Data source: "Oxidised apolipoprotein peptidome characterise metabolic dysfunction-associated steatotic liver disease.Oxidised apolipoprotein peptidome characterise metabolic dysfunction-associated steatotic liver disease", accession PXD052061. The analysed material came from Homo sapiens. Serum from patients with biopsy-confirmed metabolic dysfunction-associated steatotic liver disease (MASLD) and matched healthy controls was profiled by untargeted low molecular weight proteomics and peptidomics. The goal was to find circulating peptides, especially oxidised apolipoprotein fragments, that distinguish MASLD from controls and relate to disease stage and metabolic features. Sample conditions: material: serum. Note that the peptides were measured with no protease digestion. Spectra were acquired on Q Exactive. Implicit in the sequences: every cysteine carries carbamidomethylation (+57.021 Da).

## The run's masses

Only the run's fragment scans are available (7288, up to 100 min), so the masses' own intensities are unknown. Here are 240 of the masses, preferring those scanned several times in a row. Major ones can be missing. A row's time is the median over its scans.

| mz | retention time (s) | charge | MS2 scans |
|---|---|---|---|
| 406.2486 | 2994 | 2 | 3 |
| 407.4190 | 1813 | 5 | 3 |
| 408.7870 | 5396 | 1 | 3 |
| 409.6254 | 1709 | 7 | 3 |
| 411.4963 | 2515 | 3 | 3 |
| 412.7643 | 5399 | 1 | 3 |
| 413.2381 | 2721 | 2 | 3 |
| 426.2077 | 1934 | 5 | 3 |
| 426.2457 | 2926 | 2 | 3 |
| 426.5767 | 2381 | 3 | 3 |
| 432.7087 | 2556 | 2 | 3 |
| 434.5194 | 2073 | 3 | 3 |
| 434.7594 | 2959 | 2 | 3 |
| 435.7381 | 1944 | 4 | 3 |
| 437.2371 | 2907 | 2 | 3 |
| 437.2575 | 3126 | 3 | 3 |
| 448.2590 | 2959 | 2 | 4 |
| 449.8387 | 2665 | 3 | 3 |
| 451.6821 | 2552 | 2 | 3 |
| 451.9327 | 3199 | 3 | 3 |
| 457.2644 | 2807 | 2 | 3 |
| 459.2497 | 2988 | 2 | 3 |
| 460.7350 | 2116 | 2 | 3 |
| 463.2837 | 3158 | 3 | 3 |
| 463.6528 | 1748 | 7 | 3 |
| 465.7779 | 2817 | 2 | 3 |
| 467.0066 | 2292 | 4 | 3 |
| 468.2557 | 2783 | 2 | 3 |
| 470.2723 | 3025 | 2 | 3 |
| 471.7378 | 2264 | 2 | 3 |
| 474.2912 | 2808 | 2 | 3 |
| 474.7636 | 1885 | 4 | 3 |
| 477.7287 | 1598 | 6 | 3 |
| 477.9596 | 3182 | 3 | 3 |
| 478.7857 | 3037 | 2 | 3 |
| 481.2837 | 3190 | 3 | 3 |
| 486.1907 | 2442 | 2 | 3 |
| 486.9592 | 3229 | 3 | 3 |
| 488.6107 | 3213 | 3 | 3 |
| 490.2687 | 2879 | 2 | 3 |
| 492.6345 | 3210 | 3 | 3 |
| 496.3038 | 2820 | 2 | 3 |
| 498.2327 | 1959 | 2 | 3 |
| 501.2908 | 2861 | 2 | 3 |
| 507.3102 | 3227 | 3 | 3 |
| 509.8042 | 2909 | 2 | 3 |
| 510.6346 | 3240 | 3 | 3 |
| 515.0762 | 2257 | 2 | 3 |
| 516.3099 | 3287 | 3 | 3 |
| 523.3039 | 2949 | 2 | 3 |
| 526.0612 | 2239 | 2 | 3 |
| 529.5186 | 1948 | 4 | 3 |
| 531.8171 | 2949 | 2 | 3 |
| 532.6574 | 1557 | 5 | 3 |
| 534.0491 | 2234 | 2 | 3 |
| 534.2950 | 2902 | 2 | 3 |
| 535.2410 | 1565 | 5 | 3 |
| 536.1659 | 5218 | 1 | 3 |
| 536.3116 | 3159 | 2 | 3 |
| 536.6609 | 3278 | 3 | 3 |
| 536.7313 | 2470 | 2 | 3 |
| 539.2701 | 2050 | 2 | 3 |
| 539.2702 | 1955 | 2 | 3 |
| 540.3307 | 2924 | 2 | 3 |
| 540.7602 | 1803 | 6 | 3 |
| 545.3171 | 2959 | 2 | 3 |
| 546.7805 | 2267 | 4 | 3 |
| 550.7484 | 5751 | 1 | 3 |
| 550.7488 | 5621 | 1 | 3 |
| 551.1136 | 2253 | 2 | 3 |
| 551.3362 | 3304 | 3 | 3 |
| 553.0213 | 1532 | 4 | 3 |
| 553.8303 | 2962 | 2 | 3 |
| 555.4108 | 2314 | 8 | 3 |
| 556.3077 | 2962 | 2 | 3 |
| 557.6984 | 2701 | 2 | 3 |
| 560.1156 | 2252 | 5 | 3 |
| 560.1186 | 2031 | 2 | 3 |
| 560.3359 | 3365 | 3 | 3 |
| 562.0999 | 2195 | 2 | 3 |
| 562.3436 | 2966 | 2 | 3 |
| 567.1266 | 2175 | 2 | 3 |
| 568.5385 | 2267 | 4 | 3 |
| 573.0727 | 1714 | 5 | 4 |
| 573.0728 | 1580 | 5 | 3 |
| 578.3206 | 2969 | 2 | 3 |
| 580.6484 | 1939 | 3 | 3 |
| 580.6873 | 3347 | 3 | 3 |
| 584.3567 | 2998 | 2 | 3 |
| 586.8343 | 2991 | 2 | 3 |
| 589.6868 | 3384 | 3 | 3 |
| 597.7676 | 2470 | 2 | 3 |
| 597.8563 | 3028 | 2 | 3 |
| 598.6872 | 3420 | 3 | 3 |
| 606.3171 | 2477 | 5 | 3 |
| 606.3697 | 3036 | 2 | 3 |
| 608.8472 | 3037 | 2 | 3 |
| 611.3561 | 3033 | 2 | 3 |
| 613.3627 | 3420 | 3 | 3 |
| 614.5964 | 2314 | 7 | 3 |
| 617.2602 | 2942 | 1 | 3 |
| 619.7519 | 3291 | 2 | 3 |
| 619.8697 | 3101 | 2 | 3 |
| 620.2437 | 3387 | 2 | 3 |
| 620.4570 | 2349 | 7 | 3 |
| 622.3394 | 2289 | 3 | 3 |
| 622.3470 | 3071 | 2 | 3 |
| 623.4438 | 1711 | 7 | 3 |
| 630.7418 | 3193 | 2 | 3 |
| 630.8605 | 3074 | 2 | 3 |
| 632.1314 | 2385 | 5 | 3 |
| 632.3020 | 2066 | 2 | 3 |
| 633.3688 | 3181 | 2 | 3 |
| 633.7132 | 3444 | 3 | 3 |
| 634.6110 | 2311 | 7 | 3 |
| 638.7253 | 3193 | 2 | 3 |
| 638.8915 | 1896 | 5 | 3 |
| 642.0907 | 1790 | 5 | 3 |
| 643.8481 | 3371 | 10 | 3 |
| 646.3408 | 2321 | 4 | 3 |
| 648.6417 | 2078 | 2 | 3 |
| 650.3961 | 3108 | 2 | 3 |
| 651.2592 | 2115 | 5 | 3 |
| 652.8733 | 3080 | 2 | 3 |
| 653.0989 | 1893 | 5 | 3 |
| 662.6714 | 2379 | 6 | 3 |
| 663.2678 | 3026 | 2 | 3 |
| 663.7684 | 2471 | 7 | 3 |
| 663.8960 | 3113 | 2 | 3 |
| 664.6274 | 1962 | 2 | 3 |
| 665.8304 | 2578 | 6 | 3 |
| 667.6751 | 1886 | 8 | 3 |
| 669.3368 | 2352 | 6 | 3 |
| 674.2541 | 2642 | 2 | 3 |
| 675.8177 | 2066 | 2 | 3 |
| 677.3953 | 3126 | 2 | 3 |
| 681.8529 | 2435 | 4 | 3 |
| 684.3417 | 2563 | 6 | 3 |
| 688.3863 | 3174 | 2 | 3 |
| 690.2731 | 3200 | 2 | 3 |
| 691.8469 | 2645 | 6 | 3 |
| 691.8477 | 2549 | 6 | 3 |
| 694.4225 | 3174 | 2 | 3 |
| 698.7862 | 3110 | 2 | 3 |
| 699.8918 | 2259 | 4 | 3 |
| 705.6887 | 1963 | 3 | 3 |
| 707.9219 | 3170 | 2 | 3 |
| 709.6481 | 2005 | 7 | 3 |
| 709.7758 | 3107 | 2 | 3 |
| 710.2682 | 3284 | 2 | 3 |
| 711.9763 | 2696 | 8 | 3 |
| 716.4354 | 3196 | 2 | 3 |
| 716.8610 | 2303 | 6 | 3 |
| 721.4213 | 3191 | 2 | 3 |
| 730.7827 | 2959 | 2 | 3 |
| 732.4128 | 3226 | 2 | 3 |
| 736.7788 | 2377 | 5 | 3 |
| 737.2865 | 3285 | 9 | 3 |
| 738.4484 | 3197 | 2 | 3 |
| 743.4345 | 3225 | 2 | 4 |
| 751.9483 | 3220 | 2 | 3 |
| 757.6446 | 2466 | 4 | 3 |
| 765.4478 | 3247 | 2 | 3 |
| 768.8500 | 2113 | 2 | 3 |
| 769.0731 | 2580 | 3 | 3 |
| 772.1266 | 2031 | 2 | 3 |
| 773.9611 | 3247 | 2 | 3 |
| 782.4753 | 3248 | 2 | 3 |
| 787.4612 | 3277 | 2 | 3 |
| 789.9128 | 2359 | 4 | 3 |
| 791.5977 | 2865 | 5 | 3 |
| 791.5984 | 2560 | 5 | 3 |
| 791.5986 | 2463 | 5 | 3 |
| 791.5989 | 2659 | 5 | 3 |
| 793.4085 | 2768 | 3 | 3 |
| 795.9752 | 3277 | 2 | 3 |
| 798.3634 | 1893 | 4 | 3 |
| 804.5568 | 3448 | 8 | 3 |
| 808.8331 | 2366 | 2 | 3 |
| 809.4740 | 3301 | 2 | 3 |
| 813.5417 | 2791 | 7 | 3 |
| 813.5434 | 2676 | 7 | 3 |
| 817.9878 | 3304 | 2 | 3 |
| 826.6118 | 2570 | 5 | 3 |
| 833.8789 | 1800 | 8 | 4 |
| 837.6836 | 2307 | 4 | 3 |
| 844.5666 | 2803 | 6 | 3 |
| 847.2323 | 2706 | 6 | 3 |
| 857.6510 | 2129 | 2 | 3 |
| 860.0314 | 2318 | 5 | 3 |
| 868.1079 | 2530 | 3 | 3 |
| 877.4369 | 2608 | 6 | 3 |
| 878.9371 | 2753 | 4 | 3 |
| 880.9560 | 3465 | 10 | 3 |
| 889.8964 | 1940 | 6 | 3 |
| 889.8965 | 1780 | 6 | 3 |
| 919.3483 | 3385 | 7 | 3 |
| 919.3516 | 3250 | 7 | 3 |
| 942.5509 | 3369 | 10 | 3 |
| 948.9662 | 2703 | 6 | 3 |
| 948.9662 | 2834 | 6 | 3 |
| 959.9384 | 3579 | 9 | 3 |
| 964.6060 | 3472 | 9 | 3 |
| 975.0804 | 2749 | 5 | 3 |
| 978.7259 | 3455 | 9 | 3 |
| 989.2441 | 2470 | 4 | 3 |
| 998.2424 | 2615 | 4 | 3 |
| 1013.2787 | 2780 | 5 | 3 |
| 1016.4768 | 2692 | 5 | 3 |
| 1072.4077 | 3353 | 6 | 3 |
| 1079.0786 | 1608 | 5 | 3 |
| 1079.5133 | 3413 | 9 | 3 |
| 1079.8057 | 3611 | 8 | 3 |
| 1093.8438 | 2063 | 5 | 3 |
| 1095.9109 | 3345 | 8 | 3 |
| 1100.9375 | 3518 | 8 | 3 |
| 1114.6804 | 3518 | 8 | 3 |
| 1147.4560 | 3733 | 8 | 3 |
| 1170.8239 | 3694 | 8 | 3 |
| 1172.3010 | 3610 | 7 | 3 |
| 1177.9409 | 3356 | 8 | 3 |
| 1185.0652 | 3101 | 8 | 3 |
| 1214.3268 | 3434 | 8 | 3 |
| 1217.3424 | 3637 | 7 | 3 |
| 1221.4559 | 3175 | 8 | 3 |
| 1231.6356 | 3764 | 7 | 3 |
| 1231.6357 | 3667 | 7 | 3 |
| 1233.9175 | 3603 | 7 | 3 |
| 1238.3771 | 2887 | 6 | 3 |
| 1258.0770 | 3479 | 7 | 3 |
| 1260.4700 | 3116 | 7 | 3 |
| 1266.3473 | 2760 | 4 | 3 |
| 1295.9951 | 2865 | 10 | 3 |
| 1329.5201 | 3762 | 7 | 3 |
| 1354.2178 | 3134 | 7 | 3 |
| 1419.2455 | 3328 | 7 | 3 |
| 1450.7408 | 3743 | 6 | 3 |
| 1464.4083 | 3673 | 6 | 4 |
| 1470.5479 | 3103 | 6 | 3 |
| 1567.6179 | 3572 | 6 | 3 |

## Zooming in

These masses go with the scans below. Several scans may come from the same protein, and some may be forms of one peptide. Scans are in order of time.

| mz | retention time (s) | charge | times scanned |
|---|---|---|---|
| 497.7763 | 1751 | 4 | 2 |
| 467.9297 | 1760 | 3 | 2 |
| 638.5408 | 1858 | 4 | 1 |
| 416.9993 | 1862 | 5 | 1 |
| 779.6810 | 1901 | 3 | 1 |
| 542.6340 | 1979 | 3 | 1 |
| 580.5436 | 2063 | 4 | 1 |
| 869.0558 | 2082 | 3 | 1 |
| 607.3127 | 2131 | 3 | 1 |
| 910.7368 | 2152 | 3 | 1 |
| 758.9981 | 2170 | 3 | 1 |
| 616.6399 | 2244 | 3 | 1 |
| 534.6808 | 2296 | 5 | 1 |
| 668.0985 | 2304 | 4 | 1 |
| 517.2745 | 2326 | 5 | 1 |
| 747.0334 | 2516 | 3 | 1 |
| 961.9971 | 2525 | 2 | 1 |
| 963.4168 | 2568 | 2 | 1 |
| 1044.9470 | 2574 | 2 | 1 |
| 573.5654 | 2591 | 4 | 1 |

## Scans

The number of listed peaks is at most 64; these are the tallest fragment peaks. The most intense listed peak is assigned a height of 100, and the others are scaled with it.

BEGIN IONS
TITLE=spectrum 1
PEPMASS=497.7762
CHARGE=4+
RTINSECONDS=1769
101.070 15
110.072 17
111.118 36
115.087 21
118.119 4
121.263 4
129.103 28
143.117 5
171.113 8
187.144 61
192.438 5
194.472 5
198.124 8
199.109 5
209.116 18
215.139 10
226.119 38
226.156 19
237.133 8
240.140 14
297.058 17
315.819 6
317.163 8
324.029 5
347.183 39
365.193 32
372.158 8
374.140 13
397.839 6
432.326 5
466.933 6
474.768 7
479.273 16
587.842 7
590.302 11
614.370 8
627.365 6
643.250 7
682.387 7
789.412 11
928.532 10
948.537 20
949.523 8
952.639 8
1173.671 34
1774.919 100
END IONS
Ion assignments: 948.54 = y8, 474.77 = y8++, 1173.67 = y10 +PK, 466.93 = y12+++ +PQ, 237.13 = b2 +HV, 365.19 = b3 +Q, 590.30 = b5 +PQ, 347.18 = b3-H2O, 101.07 = Q immonium, 110.07 = H immonium
Best match: HVQPQPQPKPQVQLHVQ, 90%

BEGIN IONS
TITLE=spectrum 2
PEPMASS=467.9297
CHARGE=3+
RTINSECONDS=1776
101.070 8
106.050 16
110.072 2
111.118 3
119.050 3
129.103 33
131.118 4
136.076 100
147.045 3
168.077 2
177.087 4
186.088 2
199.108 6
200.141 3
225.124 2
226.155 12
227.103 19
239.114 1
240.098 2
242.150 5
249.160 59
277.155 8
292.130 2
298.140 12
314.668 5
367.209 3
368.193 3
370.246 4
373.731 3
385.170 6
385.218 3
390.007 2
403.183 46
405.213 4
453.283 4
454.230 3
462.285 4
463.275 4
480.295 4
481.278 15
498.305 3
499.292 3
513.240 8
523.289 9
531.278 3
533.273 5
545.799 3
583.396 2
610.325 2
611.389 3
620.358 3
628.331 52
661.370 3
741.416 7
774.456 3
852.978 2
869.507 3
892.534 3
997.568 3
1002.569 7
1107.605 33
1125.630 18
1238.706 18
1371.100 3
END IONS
Ion assignments: 106.05 = y1 +S, 177.09 = y2 +A, 403.18 = y4 +PE, 531.28 = y5 +K, 628.33 = y6 +P, 314.67 = y6++, 741.42 = y7 +I, 869.51 = y8 +K, 997.57 = y10 +GA, 499.29 = y10++, 1125.63 = y11 +Q, 1238.71 = y12 +L, 277.16 = b2 +YL, 405.21 = b3 +Q, 533.27 = b5 +GA, 661.37 = b6 +K, 774.46 = b7 +I, 385.17 = y4-H2O, 610.33 = y6-H2O, 249.16 = a2, 186.09 = internal QG, 199.11 = internal PE-CO, 200.14 = internal AK, 226.16 = internal PK, 227.10 = internal PE, 242.15 = internal LQ, 298.14 = internal PEA, 370.25 = internal GAKI, 385.22 = internal QGAK, 523.29 = internal PKPEA, 101.07 = Q immonium, 136.08 = Y immonium
Best match: YLQGAKIPKPEAS, 99%

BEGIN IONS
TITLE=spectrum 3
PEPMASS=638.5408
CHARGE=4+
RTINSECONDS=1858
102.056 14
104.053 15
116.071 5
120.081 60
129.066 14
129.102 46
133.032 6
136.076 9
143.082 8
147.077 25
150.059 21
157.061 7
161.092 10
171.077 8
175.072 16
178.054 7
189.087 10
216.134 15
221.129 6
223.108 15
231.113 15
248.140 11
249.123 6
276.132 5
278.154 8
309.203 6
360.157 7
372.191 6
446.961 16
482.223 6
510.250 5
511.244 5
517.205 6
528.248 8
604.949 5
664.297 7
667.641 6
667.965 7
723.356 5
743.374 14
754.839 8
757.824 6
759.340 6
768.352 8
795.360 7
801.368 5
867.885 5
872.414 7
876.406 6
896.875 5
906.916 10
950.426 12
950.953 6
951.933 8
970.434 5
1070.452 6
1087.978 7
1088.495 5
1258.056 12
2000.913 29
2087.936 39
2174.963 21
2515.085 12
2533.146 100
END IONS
Ion assignments: 150.06 = y1 +M, 278.15 = y2 +K, 528.25 = y4 +SY, 743.37 = y6 +SK, 372.19 = y6++, 872.41 = y7 +E, 510.25 = y8++ +F, 768.35 = y13++, 906.92 = y15++ +YN, 604.95 = y15+++, 950.43 = y16++ +S, 2000.91 = y17 +T, 667.64 = y17+++, 2087.94 = y18 +S, 2174.96 = y19 +S, 1087.98 = y19++, 759.34 = y20+++ +T, 276.13 = b2 +QF, 801.37 = b21+++, 360.16 = b3-NH3, 757.82 = b14-H2O++, 248.14 = a2, 147.08 = internal SS-CO, 157.06 = internal SS-H2O, 161.09 = internal TS-CO, 171.08 = internal TS-H2O, 175.07 = internal SS, 189.09 = internal TS, 216.13 = internal SK, 221.13 = internal FT-CO, 231.11 = internal FT-H2O, 249.12 = internal FT, 102.06 = E immonium, 104.05 = M immonium, 120.08 = F immonium, 136.08 = Y immonium
Best match: QFTSSTSYNRGDSTFESKSYKM, 99%

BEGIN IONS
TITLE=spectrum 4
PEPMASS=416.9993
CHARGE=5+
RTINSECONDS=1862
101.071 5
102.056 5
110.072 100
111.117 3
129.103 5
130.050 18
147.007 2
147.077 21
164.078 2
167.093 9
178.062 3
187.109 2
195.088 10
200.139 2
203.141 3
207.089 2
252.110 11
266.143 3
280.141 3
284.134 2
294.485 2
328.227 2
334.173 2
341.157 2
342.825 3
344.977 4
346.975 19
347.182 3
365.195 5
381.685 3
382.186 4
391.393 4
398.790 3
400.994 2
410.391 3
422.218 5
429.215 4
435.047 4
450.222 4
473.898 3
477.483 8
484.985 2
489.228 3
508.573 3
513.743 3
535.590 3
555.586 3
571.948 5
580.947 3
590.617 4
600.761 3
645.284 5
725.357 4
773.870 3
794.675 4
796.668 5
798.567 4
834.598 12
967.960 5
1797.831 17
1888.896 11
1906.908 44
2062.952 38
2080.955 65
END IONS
Ion assignments: 147.08 = y1 +Q, 284.13 = y2 +H, 341.16 = y3 +G, 600.76 = y10++, 489.23 = y12+++ +HK, 252.11 = b2 +HN, 365.20 = b3 +L, 422.22 = b4 +G, 280.14 = b5++ +H, 294.49 = b8+++ +GHK, 773.87 = b13++, 580.95 = b15+++ +GH, 1797.83 = b16 +G, 967.96 = b17++ +H, 130.05 = y1-NH3, 347.18 = b3-H2O, 2080.96 = prec, 101.07 = Q immonium, 102.06 = E immonium, 110.07 = H immonium
Best match: HNLGHGHKHERDQGHGHQ, 99%

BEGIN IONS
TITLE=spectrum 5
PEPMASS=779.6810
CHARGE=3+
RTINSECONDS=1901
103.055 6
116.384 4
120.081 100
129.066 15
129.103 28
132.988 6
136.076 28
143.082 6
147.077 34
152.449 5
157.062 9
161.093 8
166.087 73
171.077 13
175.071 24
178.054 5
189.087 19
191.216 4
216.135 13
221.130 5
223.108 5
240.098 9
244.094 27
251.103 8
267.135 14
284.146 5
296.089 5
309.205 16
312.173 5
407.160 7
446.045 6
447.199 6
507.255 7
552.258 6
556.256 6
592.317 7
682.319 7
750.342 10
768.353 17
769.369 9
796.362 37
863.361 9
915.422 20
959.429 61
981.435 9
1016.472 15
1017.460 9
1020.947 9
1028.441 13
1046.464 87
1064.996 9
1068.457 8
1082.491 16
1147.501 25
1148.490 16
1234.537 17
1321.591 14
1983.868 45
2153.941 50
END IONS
Ion assignments: 166.09 = y1 +F, 267.14 = y2 +T, 682.32 = y6, 796.36 = y7 +N, 959.43 = y8 +Y, 1046.46 = y9 +S, 1147.50 = y10 +T, 1234.54 = y11 +S, 1321.59 = y12 +S, 175.07 = b2 +SS, 768.35 = b7, 915.42 = b8 +F, 1016.47 = b9 +T, 552.26 = b10++ +S, 1983.87 = b18, 1028.44 = y9-H2O, 157.06 = b2-H2O, 244.09 = b3-H2O, 407.16 = b4-H2O, 750.34 = b7-H2O, 2153.94 = b20-H2O, 147.08 = a2, 161.09 = internal TS-CO, 171.08 = internal TS-H2O, 189.09 = internal TS, 216.14 = internal SK, 223.11 = internal SY-CO, 251.10 = internal SY, 507.26 = internal YSKQ, 120.08 = F immonium, 136.08 = Y immonium
Best match: SSSYSKQFTSSTSYNRGDSTF, 99%

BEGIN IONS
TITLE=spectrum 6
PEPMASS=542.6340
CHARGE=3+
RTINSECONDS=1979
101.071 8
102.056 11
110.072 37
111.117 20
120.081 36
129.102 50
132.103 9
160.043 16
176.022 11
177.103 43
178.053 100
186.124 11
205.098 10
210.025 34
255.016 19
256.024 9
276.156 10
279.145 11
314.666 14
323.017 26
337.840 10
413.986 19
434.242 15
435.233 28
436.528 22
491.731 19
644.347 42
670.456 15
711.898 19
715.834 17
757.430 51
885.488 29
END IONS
Ion assignments: 132.10 = y1 +I, 644.35 = y5, 757.43 = y6 +L, 885.49 = y7 +Q, 205.10 = b2 +GF, 279.15 = b5++ +KSH, 314.67 = b6++ +A, 435.23 = b8++ +LQ, 177.10 = a2, 101.07 = Q immonium, 110.07 = H immonium, 120.08 = F immonium
Best match: GFKSHALQLNNRQI, 99%

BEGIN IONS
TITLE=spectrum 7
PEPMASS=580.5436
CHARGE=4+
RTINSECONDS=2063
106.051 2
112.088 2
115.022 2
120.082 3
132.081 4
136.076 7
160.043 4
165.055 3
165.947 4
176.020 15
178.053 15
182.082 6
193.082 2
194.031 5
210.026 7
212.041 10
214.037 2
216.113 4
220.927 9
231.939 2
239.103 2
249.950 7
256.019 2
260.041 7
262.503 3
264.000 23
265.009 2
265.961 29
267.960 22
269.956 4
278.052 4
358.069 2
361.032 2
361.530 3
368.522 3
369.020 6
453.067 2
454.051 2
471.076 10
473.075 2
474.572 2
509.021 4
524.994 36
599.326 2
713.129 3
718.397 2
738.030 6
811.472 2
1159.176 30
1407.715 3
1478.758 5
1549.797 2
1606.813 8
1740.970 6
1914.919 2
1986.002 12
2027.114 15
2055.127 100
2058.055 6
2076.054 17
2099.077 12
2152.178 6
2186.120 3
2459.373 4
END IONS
Ion assignments: 106.05 = y1 +S, 193.08 = y2 +S, 1407.72 = y13, 1478.76 = y14 +A, 1549.80 = y15 +A, 1606.81 = y16 +G, 2076.05 = y20, 1914.92 = b18, 2058.06 = y20-H2O, 216.11 = a2, 112.09 = R-NH3 immonium, 120.08 = F immonium
Best match: GWNRQAGAAGSRMNFRPGVLSS, 90%

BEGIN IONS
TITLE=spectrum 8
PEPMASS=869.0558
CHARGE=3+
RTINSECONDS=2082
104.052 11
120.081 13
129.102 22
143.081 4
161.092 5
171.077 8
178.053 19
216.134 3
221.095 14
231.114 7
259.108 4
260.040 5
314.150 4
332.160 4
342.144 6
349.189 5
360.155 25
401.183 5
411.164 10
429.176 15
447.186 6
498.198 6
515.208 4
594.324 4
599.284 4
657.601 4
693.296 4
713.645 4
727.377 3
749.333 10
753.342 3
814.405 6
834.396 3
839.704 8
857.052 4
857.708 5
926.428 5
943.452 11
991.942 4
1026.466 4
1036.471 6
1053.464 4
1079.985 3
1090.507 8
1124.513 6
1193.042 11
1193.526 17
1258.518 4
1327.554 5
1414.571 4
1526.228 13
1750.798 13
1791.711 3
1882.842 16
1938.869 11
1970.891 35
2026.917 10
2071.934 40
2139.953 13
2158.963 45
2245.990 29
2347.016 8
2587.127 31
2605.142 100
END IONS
Ion assignments: 221.10 = y2 +MA, 349.19 = y3 +K, 599.28 = y5 +SY, 727.38 = y6 +K, 814.41 = y7 +S, 943.45 = y8 +E, 1090.51 = y9 +F, 1970.89 = y17, 2071.93 = y18 +T, 1036.47 = y18++, 2158.96 = y19 +S, 1079.99 = y19++, 2245.99 = y20 +S, 749.33 = y20+++, 2347.02 = y21 +T, 259.11 = b2 +(pyro)-QF, 360.16 = b3 +T, 447.19 = b4 +S, 1327.55 = b12, 1414.57 = b13 +S, 1193.04 = b21++, 926.43 = y8-NH3, 342.14 = b3-H2O, 429.18 = b4-H2O, 231.11 = a2, 332.16 = a3, 2605.14 = prec, 216.13 = internal SK, 104.05 = M immonium, 120.08 = F immonium
Best match: (pyro)-QFTSSTSYNRGDSTFESKSYKMA, 99%

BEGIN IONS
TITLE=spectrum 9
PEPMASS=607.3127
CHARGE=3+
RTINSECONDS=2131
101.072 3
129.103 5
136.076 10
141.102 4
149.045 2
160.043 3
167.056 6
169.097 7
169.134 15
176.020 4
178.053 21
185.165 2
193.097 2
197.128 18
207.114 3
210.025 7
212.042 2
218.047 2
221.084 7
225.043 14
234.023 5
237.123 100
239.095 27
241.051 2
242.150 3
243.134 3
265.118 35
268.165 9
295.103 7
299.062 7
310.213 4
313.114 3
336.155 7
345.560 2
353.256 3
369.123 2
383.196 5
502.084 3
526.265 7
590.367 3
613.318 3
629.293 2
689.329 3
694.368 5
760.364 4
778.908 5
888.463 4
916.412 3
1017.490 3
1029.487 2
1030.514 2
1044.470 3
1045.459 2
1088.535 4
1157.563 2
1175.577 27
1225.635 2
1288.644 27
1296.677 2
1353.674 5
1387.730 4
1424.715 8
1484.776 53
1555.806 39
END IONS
Ion assignments: 526.27 = y4, 689.33 = y5 +Y, 760.36 = y6 +A, 888.46 = y7 +K, 1017.49 = y8 +E, 1088.54 = y9 +A, 1175.58 = y10 +S, 1288.64 = y11 +I, 1387.73 = y12 +V, 694.37 = y12++, 1484.78 = y13 +P, 1555.81 = y14 +A, 265.12 = b2 +TY, 336.16 = b3 +A, 242.15 = y2-H2O, 243.13 = y2-NH3, 1157.56 = y10-H2O, 237.12 = a2, 141.10 = internal AP-CO, 169.10 = internal AP, 169.13 = internal PV-CO, 197.13 = internal PV, 268.17 = internal APV, 310.21 = internal PVI, 101.07 = Q immonium, 136.08 = Y immonium
Best match: TYAPVISAEKAYHEQL, 99%

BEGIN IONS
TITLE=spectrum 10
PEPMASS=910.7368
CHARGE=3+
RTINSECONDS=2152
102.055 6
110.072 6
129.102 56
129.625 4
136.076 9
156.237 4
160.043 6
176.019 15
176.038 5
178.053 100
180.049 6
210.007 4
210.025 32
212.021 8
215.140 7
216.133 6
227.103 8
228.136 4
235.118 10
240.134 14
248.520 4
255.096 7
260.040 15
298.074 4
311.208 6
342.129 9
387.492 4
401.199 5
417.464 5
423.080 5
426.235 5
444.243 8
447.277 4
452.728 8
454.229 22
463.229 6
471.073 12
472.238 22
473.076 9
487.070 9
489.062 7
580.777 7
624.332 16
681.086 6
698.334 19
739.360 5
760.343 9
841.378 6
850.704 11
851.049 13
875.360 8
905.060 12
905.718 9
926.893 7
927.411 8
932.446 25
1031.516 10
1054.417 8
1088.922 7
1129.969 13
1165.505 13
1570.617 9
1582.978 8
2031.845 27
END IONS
Ion assignments: 624.33 = y5, 739.36 = y6 +D, 1570.62 = y13, 1129.97 = y19++, 1165.51 = y20++ +A, 401.20 = b3 +(ac)-TEK, 472.24 = b4 +A, 698.33 = b6 +PE, 932.45 = b8 +PH, 1031.52 = b9 +V, 580.78 = b10++ +E, 760.34 = b13++ +EDD, 875.36 = b15++ +DD, 255.10 = b2-H2O, 454.23 = b4-H2O, 1088.92 = b19-NH3++, 444.24 = a4, 905.06 = prec-NH3+++, 426.24 = internal EKAP, 463.23 = internal EPHV, 102.06 = E immonium, 110.07 = H immonium, 136.08 = Y immonium
Best match: (ac)-TEKAPEPHVEEDDDDELDSKLNY, 90%

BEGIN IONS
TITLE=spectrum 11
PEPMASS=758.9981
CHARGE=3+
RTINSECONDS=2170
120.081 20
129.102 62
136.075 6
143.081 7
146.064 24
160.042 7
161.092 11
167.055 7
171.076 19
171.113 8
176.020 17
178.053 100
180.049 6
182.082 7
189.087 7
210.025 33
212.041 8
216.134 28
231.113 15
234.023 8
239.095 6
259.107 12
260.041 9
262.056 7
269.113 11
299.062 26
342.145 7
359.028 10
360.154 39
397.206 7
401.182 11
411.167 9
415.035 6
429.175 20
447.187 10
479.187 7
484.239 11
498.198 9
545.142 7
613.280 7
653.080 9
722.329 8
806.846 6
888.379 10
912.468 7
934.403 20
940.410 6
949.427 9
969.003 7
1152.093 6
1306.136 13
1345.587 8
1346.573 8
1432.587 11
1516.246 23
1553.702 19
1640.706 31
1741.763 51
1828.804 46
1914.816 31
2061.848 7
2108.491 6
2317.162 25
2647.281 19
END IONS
Against scan 8, the neutral mass is about 330.17 Da lighter. The peaks in common include scan 8's b2, b3 and b4. Moved by the same mass: that scan's y5 to 269.11 (y2 here), y6 to 397.21 (y3 here), y7 to 484.24 (y4 here), y8 to 613.28 (y5 here), y17 to 1640.71 (y14 here).
Ion assignments: 182.08 = y1 +Y, 269.11 = y2 +S, 397.21 = y3 +K, 484.24 = y4 +S, 613.28 = y5 +E, 1640.71 = y14, 1741.76 = y15 +T, 1828.80 = y16 +S, 259.11 = b2 +(pyro)-QF, 360.15 = b3 +T, 447.19 = b4 +S, 342.15 = b3-H2O, 429.18 = b4-H2O, 231.11 = a2, 120.08 = F immonium, 136.08 = Y immonium
Best match: (pyro)-QFTSSTSYNRGDSTFESKSY, 99%

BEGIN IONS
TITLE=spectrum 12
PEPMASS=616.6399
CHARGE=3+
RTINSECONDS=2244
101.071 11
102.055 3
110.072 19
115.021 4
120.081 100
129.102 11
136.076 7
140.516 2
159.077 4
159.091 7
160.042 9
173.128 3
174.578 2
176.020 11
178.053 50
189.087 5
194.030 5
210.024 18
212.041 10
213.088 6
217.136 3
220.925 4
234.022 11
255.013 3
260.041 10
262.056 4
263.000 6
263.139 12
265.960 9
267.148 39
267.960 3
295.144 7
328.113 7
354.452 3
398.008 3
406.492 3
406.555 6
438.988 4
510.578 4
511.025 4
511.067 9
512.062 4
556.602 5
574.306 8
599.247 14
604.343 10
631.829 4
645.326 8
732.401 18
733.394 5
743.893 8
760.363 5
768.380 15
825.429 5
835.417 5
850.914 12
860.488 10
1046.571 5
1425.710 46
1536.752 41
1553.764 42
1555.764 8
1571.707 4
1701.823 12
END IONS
Ion assignments: 604.34 = y5, 732.40 = y6 +Q, 860.49 = y7 +K, 1046.57 = y8 +W, 574.31 = y9++ +T, 631.83 = y10++ +D, 1425.71 = y11 +Y, 1553.76 = y12 +Q, 850.91 = y13++ +F, 295.14 = b2 +FF, 1536.75 = y12-NH3, 768.38 = y12-H2O++, 267.15 = a2, 189.09 = internal ST, 101.07 = Q immonium, 120.08 = F immonium, 136.08 = Y immonium, 159.09 = W immonium
Best match: FFQYDTWKQSTQRL, 99%

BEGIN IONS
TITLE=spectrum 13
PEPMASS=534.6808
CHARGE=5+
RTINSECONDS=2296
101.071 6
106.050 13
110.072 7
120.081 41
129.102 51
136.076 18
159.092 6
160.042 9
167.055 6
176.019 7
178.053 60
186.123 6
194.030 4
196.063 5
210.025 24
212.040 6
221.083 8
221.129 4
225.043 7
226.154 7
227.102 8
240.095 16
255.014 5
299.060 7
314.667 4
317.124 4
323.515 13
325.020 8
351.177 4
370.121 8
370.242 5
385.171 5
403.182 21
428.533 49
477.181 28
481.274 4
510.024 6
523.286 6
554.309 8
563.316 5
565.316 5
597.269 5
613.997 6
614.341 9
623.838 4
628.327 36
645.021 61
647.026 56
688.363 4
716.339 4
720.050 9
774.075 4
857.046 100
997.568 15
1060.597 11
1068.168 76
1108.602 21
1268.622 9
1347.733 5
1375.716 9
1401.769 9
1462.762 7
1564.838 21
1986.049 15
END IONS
Against scan 2, this peptide measures about 1267.60 Da heavier. The peaks in common include scan 2's y1, y4, y6, y6++ and y10.
Ion assignments: 106.05 = y1 +S, 403.18 = y4 +PEA, 628.33 = y6 +PK, 314.67 = y6++, 997.57 = y10, 563.32 = y11++ +Q, 1401.77 = y13 +YL, 1564.84 = y14 +Y, 614.00 = y16+++ +FK, 351.18 = b3 +NVH, 1268.62 = b11, 716.34 = b12++ +Y, 385.17 = y4-H2O, 1108.60 = y11-NH3, 554.31 = y11-H2O++, 186.12 = a2, 370.24 = internal GAKI, 523.29 = internal PKPEA, 101.07 = Q immonium, 110.07 = H immonium, 120.08 = F immonium, 136.08 = Y immonium
Best match: NVHSGSTFFKYYLQGAKIPKPEAS, 90%

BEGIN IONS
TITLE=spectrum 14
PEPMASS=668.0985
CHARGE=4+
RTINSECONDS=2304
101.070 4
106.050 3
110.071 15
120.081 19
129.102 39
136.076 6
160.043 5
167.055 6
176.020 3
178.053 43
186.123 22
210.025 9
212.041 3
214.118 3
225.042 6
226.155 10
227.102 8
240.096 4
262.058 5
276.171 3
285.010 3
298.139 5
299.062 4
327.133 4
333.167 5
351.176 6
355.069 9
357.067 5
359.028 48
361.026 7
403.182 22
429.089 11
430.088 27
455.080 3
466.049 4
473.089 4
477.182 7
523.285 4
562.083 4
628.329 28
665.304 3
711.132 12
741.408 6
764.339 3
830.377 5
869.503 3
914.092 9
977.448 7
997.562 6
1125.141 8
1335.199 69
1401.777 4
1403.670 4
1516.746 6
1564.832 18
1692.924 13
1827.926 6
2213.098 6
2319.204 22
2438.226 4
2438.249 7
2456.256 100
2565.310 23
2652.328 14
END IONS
The same neutral mass as scan 13, at another charge and at about the same time. Shared peaks include scan 13's b3, y1, y4, y6, y10, y13 and y14.
Ion assignments: 106.05 = y1 +S, 403.18 = y4 +PEA, 628.33 = y6 +PK, 741.41 = y7 +I, 869.50 = y8 +K, 997.56 = y10 +GA, 1401.78 = y13 +YLQ, 1564.83 = y14 +Y, 1692.92 = y15 +K, 2319.20 = y21, 2456.26 = y22 +H, 214.12 = b2 +NV, 351.18 = b3 +H, 830.38 = b8, 977.45 = b9 +F, 2438.25 = y22-H2O, 333.17 = b3-H2O, 665.30 = b7-H2O, 186.12 = a2, 226.16 = internal PK, 227.10 = internal PE, 276.17 = internal FK, 298.14 = internal PEA, 327.13 = internal YY, 523.29 = internal PKPEA, 101.07 = Q immonium, 110.07 = H immonium, 120.08 = F immonium, 136.08 = Y immonium
Best match: NVHSGSTFFKYYLQGAKIPKPEAS, 99%

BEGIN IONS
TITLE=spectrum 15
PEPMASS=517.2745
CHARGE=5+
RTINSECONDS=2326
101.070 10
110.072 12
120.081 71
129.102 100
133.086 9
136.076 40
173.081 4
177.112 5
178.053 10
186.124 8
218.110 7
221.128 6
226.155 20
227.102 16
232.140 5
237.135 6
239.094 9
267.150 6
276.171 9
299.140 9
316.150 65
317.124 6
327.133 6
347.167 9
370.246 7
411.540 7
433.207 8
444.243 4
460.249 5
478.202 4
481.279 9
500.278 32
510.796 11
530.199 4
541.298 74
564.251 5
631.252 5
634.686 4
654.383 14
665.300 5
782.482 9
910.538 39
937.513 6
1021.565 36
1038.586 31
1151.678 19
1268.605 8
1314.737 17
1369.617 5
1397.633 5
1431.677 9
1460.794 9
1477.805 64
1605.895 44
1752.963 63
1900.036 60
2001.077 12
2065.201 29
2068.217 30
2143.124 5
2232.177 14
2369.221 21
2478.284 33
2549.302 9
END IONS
Compared with scan 14, this peptide measures about 87.03 Da lighter. Moved by the same mass: that scan's y4 to 316.15 (y3 here), y6 to 541.30 (y5 here), y7 to 654.38 (y6 here), y8 to 782.48 (y7 here), y10 to 910.54 (y9 here).
Ion assignments: 316.15 = y3 +PEA, 444.24 = y4 +K, 541.30 = y5 +P, 654.38 = y6 +I, 782.48 = y7 +K, 910.54 = y9 +GA, 1038.59 = y10 +Q, 1151.68 = y11 +L, 1314.74 = y12 +Y, 1477.81 = y13 +Y, 1605.90 = y14 +K, 1752.96 = y15 +F, 1900.04 = y16 +F, 2001.08 = y17 +T, 2232.18 = y20 +SGS, 2369.22 = y21 +H, 1268.61 = b11, 1431.68 = b12 +Y, 1021.57 = y10-NH3, 510.80 = y10-H2O++, 1460.79 = y13-NH3, 478.20 = b5-NH3, 564.25 = b6-H2O, 665.30 = b7-H2O, 186.12 = a2, 226.16 = internal PK, 227.10 = internal PE, 237.14 = internal VH, 276.17 = internal FK, 299.14 = internal YY-CO, 327.13 = internal YY, 370.25 = internal GAKI, 101.07 = Q immonium, 110.07 = H immonium, 120.08 = F immonium, 136.08 = Y immonium
Best match: NVHSGSTFFKYYLQGAKIPKPEA, 99%

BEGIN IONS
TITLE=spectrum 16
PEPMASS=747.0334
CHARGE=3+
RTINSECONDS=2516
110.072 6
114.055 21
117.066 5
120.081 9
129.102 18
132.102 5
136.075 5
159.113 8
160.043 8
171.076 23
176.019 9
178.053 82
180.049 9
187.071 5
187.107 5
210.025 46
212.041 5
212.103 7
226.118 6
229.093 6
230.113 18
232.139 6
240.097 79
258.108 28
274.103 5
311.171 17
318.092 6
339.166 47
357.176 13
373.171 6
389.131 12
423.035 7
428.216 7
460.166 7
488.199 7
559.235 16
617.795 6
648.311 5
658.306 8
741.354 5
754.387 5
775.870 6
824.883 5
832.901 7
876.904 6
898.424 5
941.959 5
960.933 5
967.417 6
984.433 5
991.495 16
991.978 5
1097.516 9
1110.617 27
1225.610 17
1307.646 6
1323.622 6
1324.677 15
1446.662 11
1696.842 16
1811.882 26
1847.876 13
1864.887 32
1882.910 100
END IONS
Ion assignments: 132.10 = y1 +L, 754.39 = y7, 984.43 = y9 +DD, 1097.52 = y10 +L, 1225.61 = y11 +K, 1324.68 = y12 +V, 1696.84 = y16, 1811.88 = y17 +D, 1882.91 = y18 +A, 941.96 = y18++, 991.50 = y19++ +V, 114.06 = b1 +(ac)-A, 171.08 = b2 +G, 258.11 = b3 +S, 357.18 = b4 +V, 428.22 = b5 +A, 967.42 = y9-NH3, 1307.65 = y12-NH3, 1864.89 = y18-H2O, 240.10 = b3-H2O, 339.17 = b4-H2O, 230.11 = a3, 741.35 = prec-NH3+++, 159.11 = internal SV-CO, 187.07 = internal AD, 187.11 = internal SV, 229.09 = internal NN, 274.10 = internal ADS, 318.09 = internal DSD, 373.17 = internal SVAD, 389.13 = internal ADSD, 110.07 = H immonium
Best match: (ac)-AGSVADSDAVVKLDDGHLNNSL, 99%

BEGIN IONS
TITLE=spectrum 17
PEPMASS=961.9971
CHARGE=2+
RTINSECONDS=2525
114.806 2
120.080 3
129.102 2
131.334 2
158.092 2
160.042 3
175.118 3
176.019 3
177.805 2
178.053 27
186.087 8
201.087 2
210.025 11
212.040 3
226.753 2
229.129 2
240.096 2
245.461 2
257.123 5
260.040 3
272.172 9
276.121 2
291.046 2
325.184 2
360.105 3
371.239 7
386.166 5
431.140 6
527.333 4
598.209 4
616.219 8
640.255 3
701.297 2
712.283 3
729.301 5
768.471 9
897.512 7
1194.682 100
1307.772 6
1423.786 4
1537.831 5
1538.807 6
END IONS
Ion assignments: 175.12 = y1 +R, 272.17 = y2 +P, 371.24 = y3 +V, 527.33 = y5 +GV, 768.47 = y7 +LQ, 897.51 = y8 +E, 1194.68 = y11 +PTV, 1307.77 = y12 +L, 1537.83 = y14 +DD, 186.09 = b2 +NA, 257.12 = b3 +A, 386.17 = b4 +E, 616.22 = b6 +DD, 729.30 = b7 +L, 240.10 = b3-NH3, 598.21 = b6-H2O, 712.28 = b7-NH3, 158.09 = a2, 229.13 = a3, 201.09 = internal AE, 360.11 = internal EDD, 431.14 = internal AEDD
Best match: NAAEDDLPTVELQGVVPR, 99%

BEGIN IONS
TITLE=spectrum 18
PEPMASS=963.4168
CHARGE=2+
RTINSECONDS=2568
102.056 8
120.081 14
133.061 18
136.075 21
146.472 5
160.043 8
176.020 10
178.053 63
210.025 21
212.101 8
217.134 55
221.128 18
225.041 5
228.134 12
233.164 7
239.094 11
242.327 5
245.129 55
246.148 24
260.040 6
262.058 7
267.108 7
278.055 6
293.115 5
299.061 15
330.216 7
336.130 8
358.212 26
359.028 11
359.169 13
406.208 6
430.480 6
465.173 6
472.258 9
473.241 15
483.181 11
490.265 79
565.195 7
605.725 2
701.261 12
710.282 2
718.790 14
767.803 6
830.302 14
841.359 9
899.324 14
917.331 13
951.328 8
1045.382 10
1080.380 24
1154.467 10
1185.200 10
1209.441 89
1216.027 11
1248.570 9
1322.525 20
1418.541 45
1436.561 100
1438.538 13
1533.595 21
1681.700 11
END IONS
Ion assignments: 133.06 = y1 +N, 246.15 = y2 +I, 490.27 = y4 +PF, 483.18 = b4, 701.26 = b6 +SM, 830.30 = b7 +E, 917.33 = b8 +S, 1080.38 = b9 +Y, 1209.44 = b10 +E, 1322.53 = b11 +L, 1436.56 = b12 +N, 718.79 = b12++, 1533.60 = b13 +P, 228.13 = y2-H2O, 472.26 = y4-H2O, 473.24 = y4-NH3, 336.13 = b3-H2O, 465.17 = b4-H2O, 899.32 = b8-H2O, 1418.54 = b12-H2O, 710.28 = b12-NH3++, 102.06 = a1, 212.10 = internal NP, 217.13 = internal PF-CO, 245.13 = internal PF, 267.11 = internal HE, 293.12 = internal YE, 358.21 = internal PFI, 359.17 = internal NPF, 120.08 = F immonium, 136.08 = Y immonium
Best match: ESHESMESYELNPFIN, 99%

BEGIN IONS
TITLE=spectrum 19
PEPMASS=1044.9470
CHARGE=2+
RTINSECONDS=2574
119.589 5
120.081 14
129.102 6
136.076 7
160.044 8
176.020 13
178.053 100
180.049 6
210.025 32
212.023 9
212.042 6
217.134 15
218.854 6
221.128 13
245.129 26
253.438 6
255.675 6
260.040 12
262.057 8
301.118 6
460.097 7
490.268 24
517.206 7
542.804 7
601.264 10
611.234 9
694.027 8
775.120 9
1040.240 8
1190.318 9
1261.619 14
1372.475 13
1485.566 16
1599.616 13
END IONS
Against scan 18, the neutral mass is about 163.06 Da heavier. The peaks in common include scan 18's y4. Moved by the same mass: scan 18's b10 to 1372.48 (b11 here), b11 to 1485.57 (b12 here), b12 to 1599.62 (b13 here).
Ion assignments: 490.27 = y4, 517.21 = b4, 1372.48 = b11, 1485.57 = b12 +L, 1599.62 = b13 +N, 120.08 = F immonium, 136.08 = Y immonium
Best match: YESHESMESYELNPFIN, 90%

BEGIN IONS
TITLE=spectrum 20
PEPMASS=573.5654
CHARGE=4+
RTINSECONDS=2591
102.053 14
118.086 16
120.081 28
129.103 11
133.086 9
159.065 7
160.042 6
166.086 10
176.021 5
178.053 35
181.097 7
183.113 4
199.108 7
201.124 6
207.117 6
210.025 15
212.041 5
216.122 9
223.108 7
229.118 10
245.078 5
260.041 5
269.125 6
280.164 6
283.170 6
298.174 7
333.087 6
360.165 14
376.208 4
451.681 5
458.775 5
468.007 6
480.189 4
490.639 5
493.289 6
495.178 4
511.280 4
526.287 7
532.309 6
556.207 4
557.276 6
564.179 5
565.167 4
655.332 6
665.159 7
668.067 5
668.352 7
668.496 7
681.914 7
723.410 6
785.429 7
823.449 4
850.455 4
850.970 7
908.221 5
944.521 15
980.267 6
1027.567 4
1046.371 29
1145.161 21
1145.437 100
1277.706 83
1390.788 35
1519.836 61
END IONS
Ion assignments: 118.09 = y1 +V, 493.29 = b5, 458.78 = b9++, 532.31 = b10++ +F, 1277.71 = b12 +VD, 1390.79 = b13 +L, 1519.84 = b14 +E, 229.12 = y2-H2O, 376.21 = b4-H2O, 280.16 = internal PTV-H2O, 298.17 = internal PTV, 526.29 = internal PTVID, 102.05 = E immonium
Best match: AGKHVPRAVFVDLEPTVIDEV, 90%

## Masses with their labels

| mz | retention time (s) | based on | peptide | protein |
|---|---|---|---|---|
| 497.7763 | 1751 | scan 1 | HVQPQPQPKPQVQLHVQ | ZYX |
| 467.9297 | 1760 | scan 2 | YLQGAKIPKPEAS | ITIH4 |
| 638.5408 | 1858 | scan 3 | QFTSSTSYNRGDSTFESKSYKM | FGA |
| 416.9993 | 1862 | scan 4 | HNLGHGHKHERDQGHGHQ | KNG1 |
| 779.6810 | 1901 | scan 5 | SSSYSKQFTSSTSYNRGDSTF | FGA |
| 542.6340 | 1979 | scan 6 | GFKSHALQLNNRQI | C4A (or a close relative) |
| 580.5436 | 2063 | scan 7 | GWNRQAGAAGSRMNFRPGVLSS | ITIH4 |
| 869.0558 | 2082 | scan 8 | (pyro)-QFTSSTSYNRGDSTFESKSYKMA | FGA |
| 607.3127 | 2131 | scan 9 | TYAPVISAEKAYHEQL | TUBA1A (or a close relative) |
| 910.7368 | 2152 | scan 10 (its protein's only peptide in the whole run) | (ac)-TEKAPEPHVEEDDDDELDSKLNY | ARHGDIB (rests on one peptide) |
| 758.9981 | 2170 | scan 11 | (pyro)-QFTSSTSYNRGDSTFESKSY | FGA |
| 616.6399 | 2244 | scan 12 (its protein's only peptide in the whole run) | FFQYDTWKQSTQRL | IGF2 (rests on one peptide) |
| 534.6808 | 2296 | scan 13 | NVHSGSTFFKYYLQGAKIPKPEAS | ITIH4 |
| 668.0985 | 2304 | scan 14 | NVHSGSTFFKYYLQGAKIPKPEAS | ITIH4 |
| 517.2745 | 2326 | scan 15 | NVHSGSTFFKYYLQGAKIPKPEA | ITIH4 |
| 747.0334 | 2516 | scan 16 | (ac)-AGSVADSDAVVKLDDGHLNNSL | LGALSL |
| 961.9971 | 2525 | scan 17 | NAAEDDLPTVELQGVVPR | F13A1 |
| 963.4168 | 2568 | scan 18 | ESHESMESYELNPFIN | MGP |
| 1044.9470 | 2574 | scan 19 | YESHESMESYELNPFIN | MGP |
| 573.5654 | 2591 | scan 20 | AGKHVPRAVFVDLEPTVIDEV | TUBA1A (or a close relative) |

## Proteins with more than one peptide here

- Scans 2, 7, 13, 14 and 15: 4 peptides of Inter-alpha-trypsin inhibitor heavy chain H4 (ITIH4, Q14624). These scans cover residues 617-640 and 646-667 of its 930 residues.
- Scans 3, 5, 8 and 11: 4 peptides of Fibrinogen alpha chain (FGA, P02671). These scans cover residues 576-604 of its 866 residues.
- Scans 9 and 20: 2 peptides of Tubulin alpha-1A chain (TUBA1A, Q71U36). These scans cover residues 58-78 and 271-286 of its 451 residues. Each could also come from a close relative.
- Scans 18 and 19: 2 peptides of Matrix Gla protein (MGP, P08493). These scans cover residues 20-36 of its 103 residues.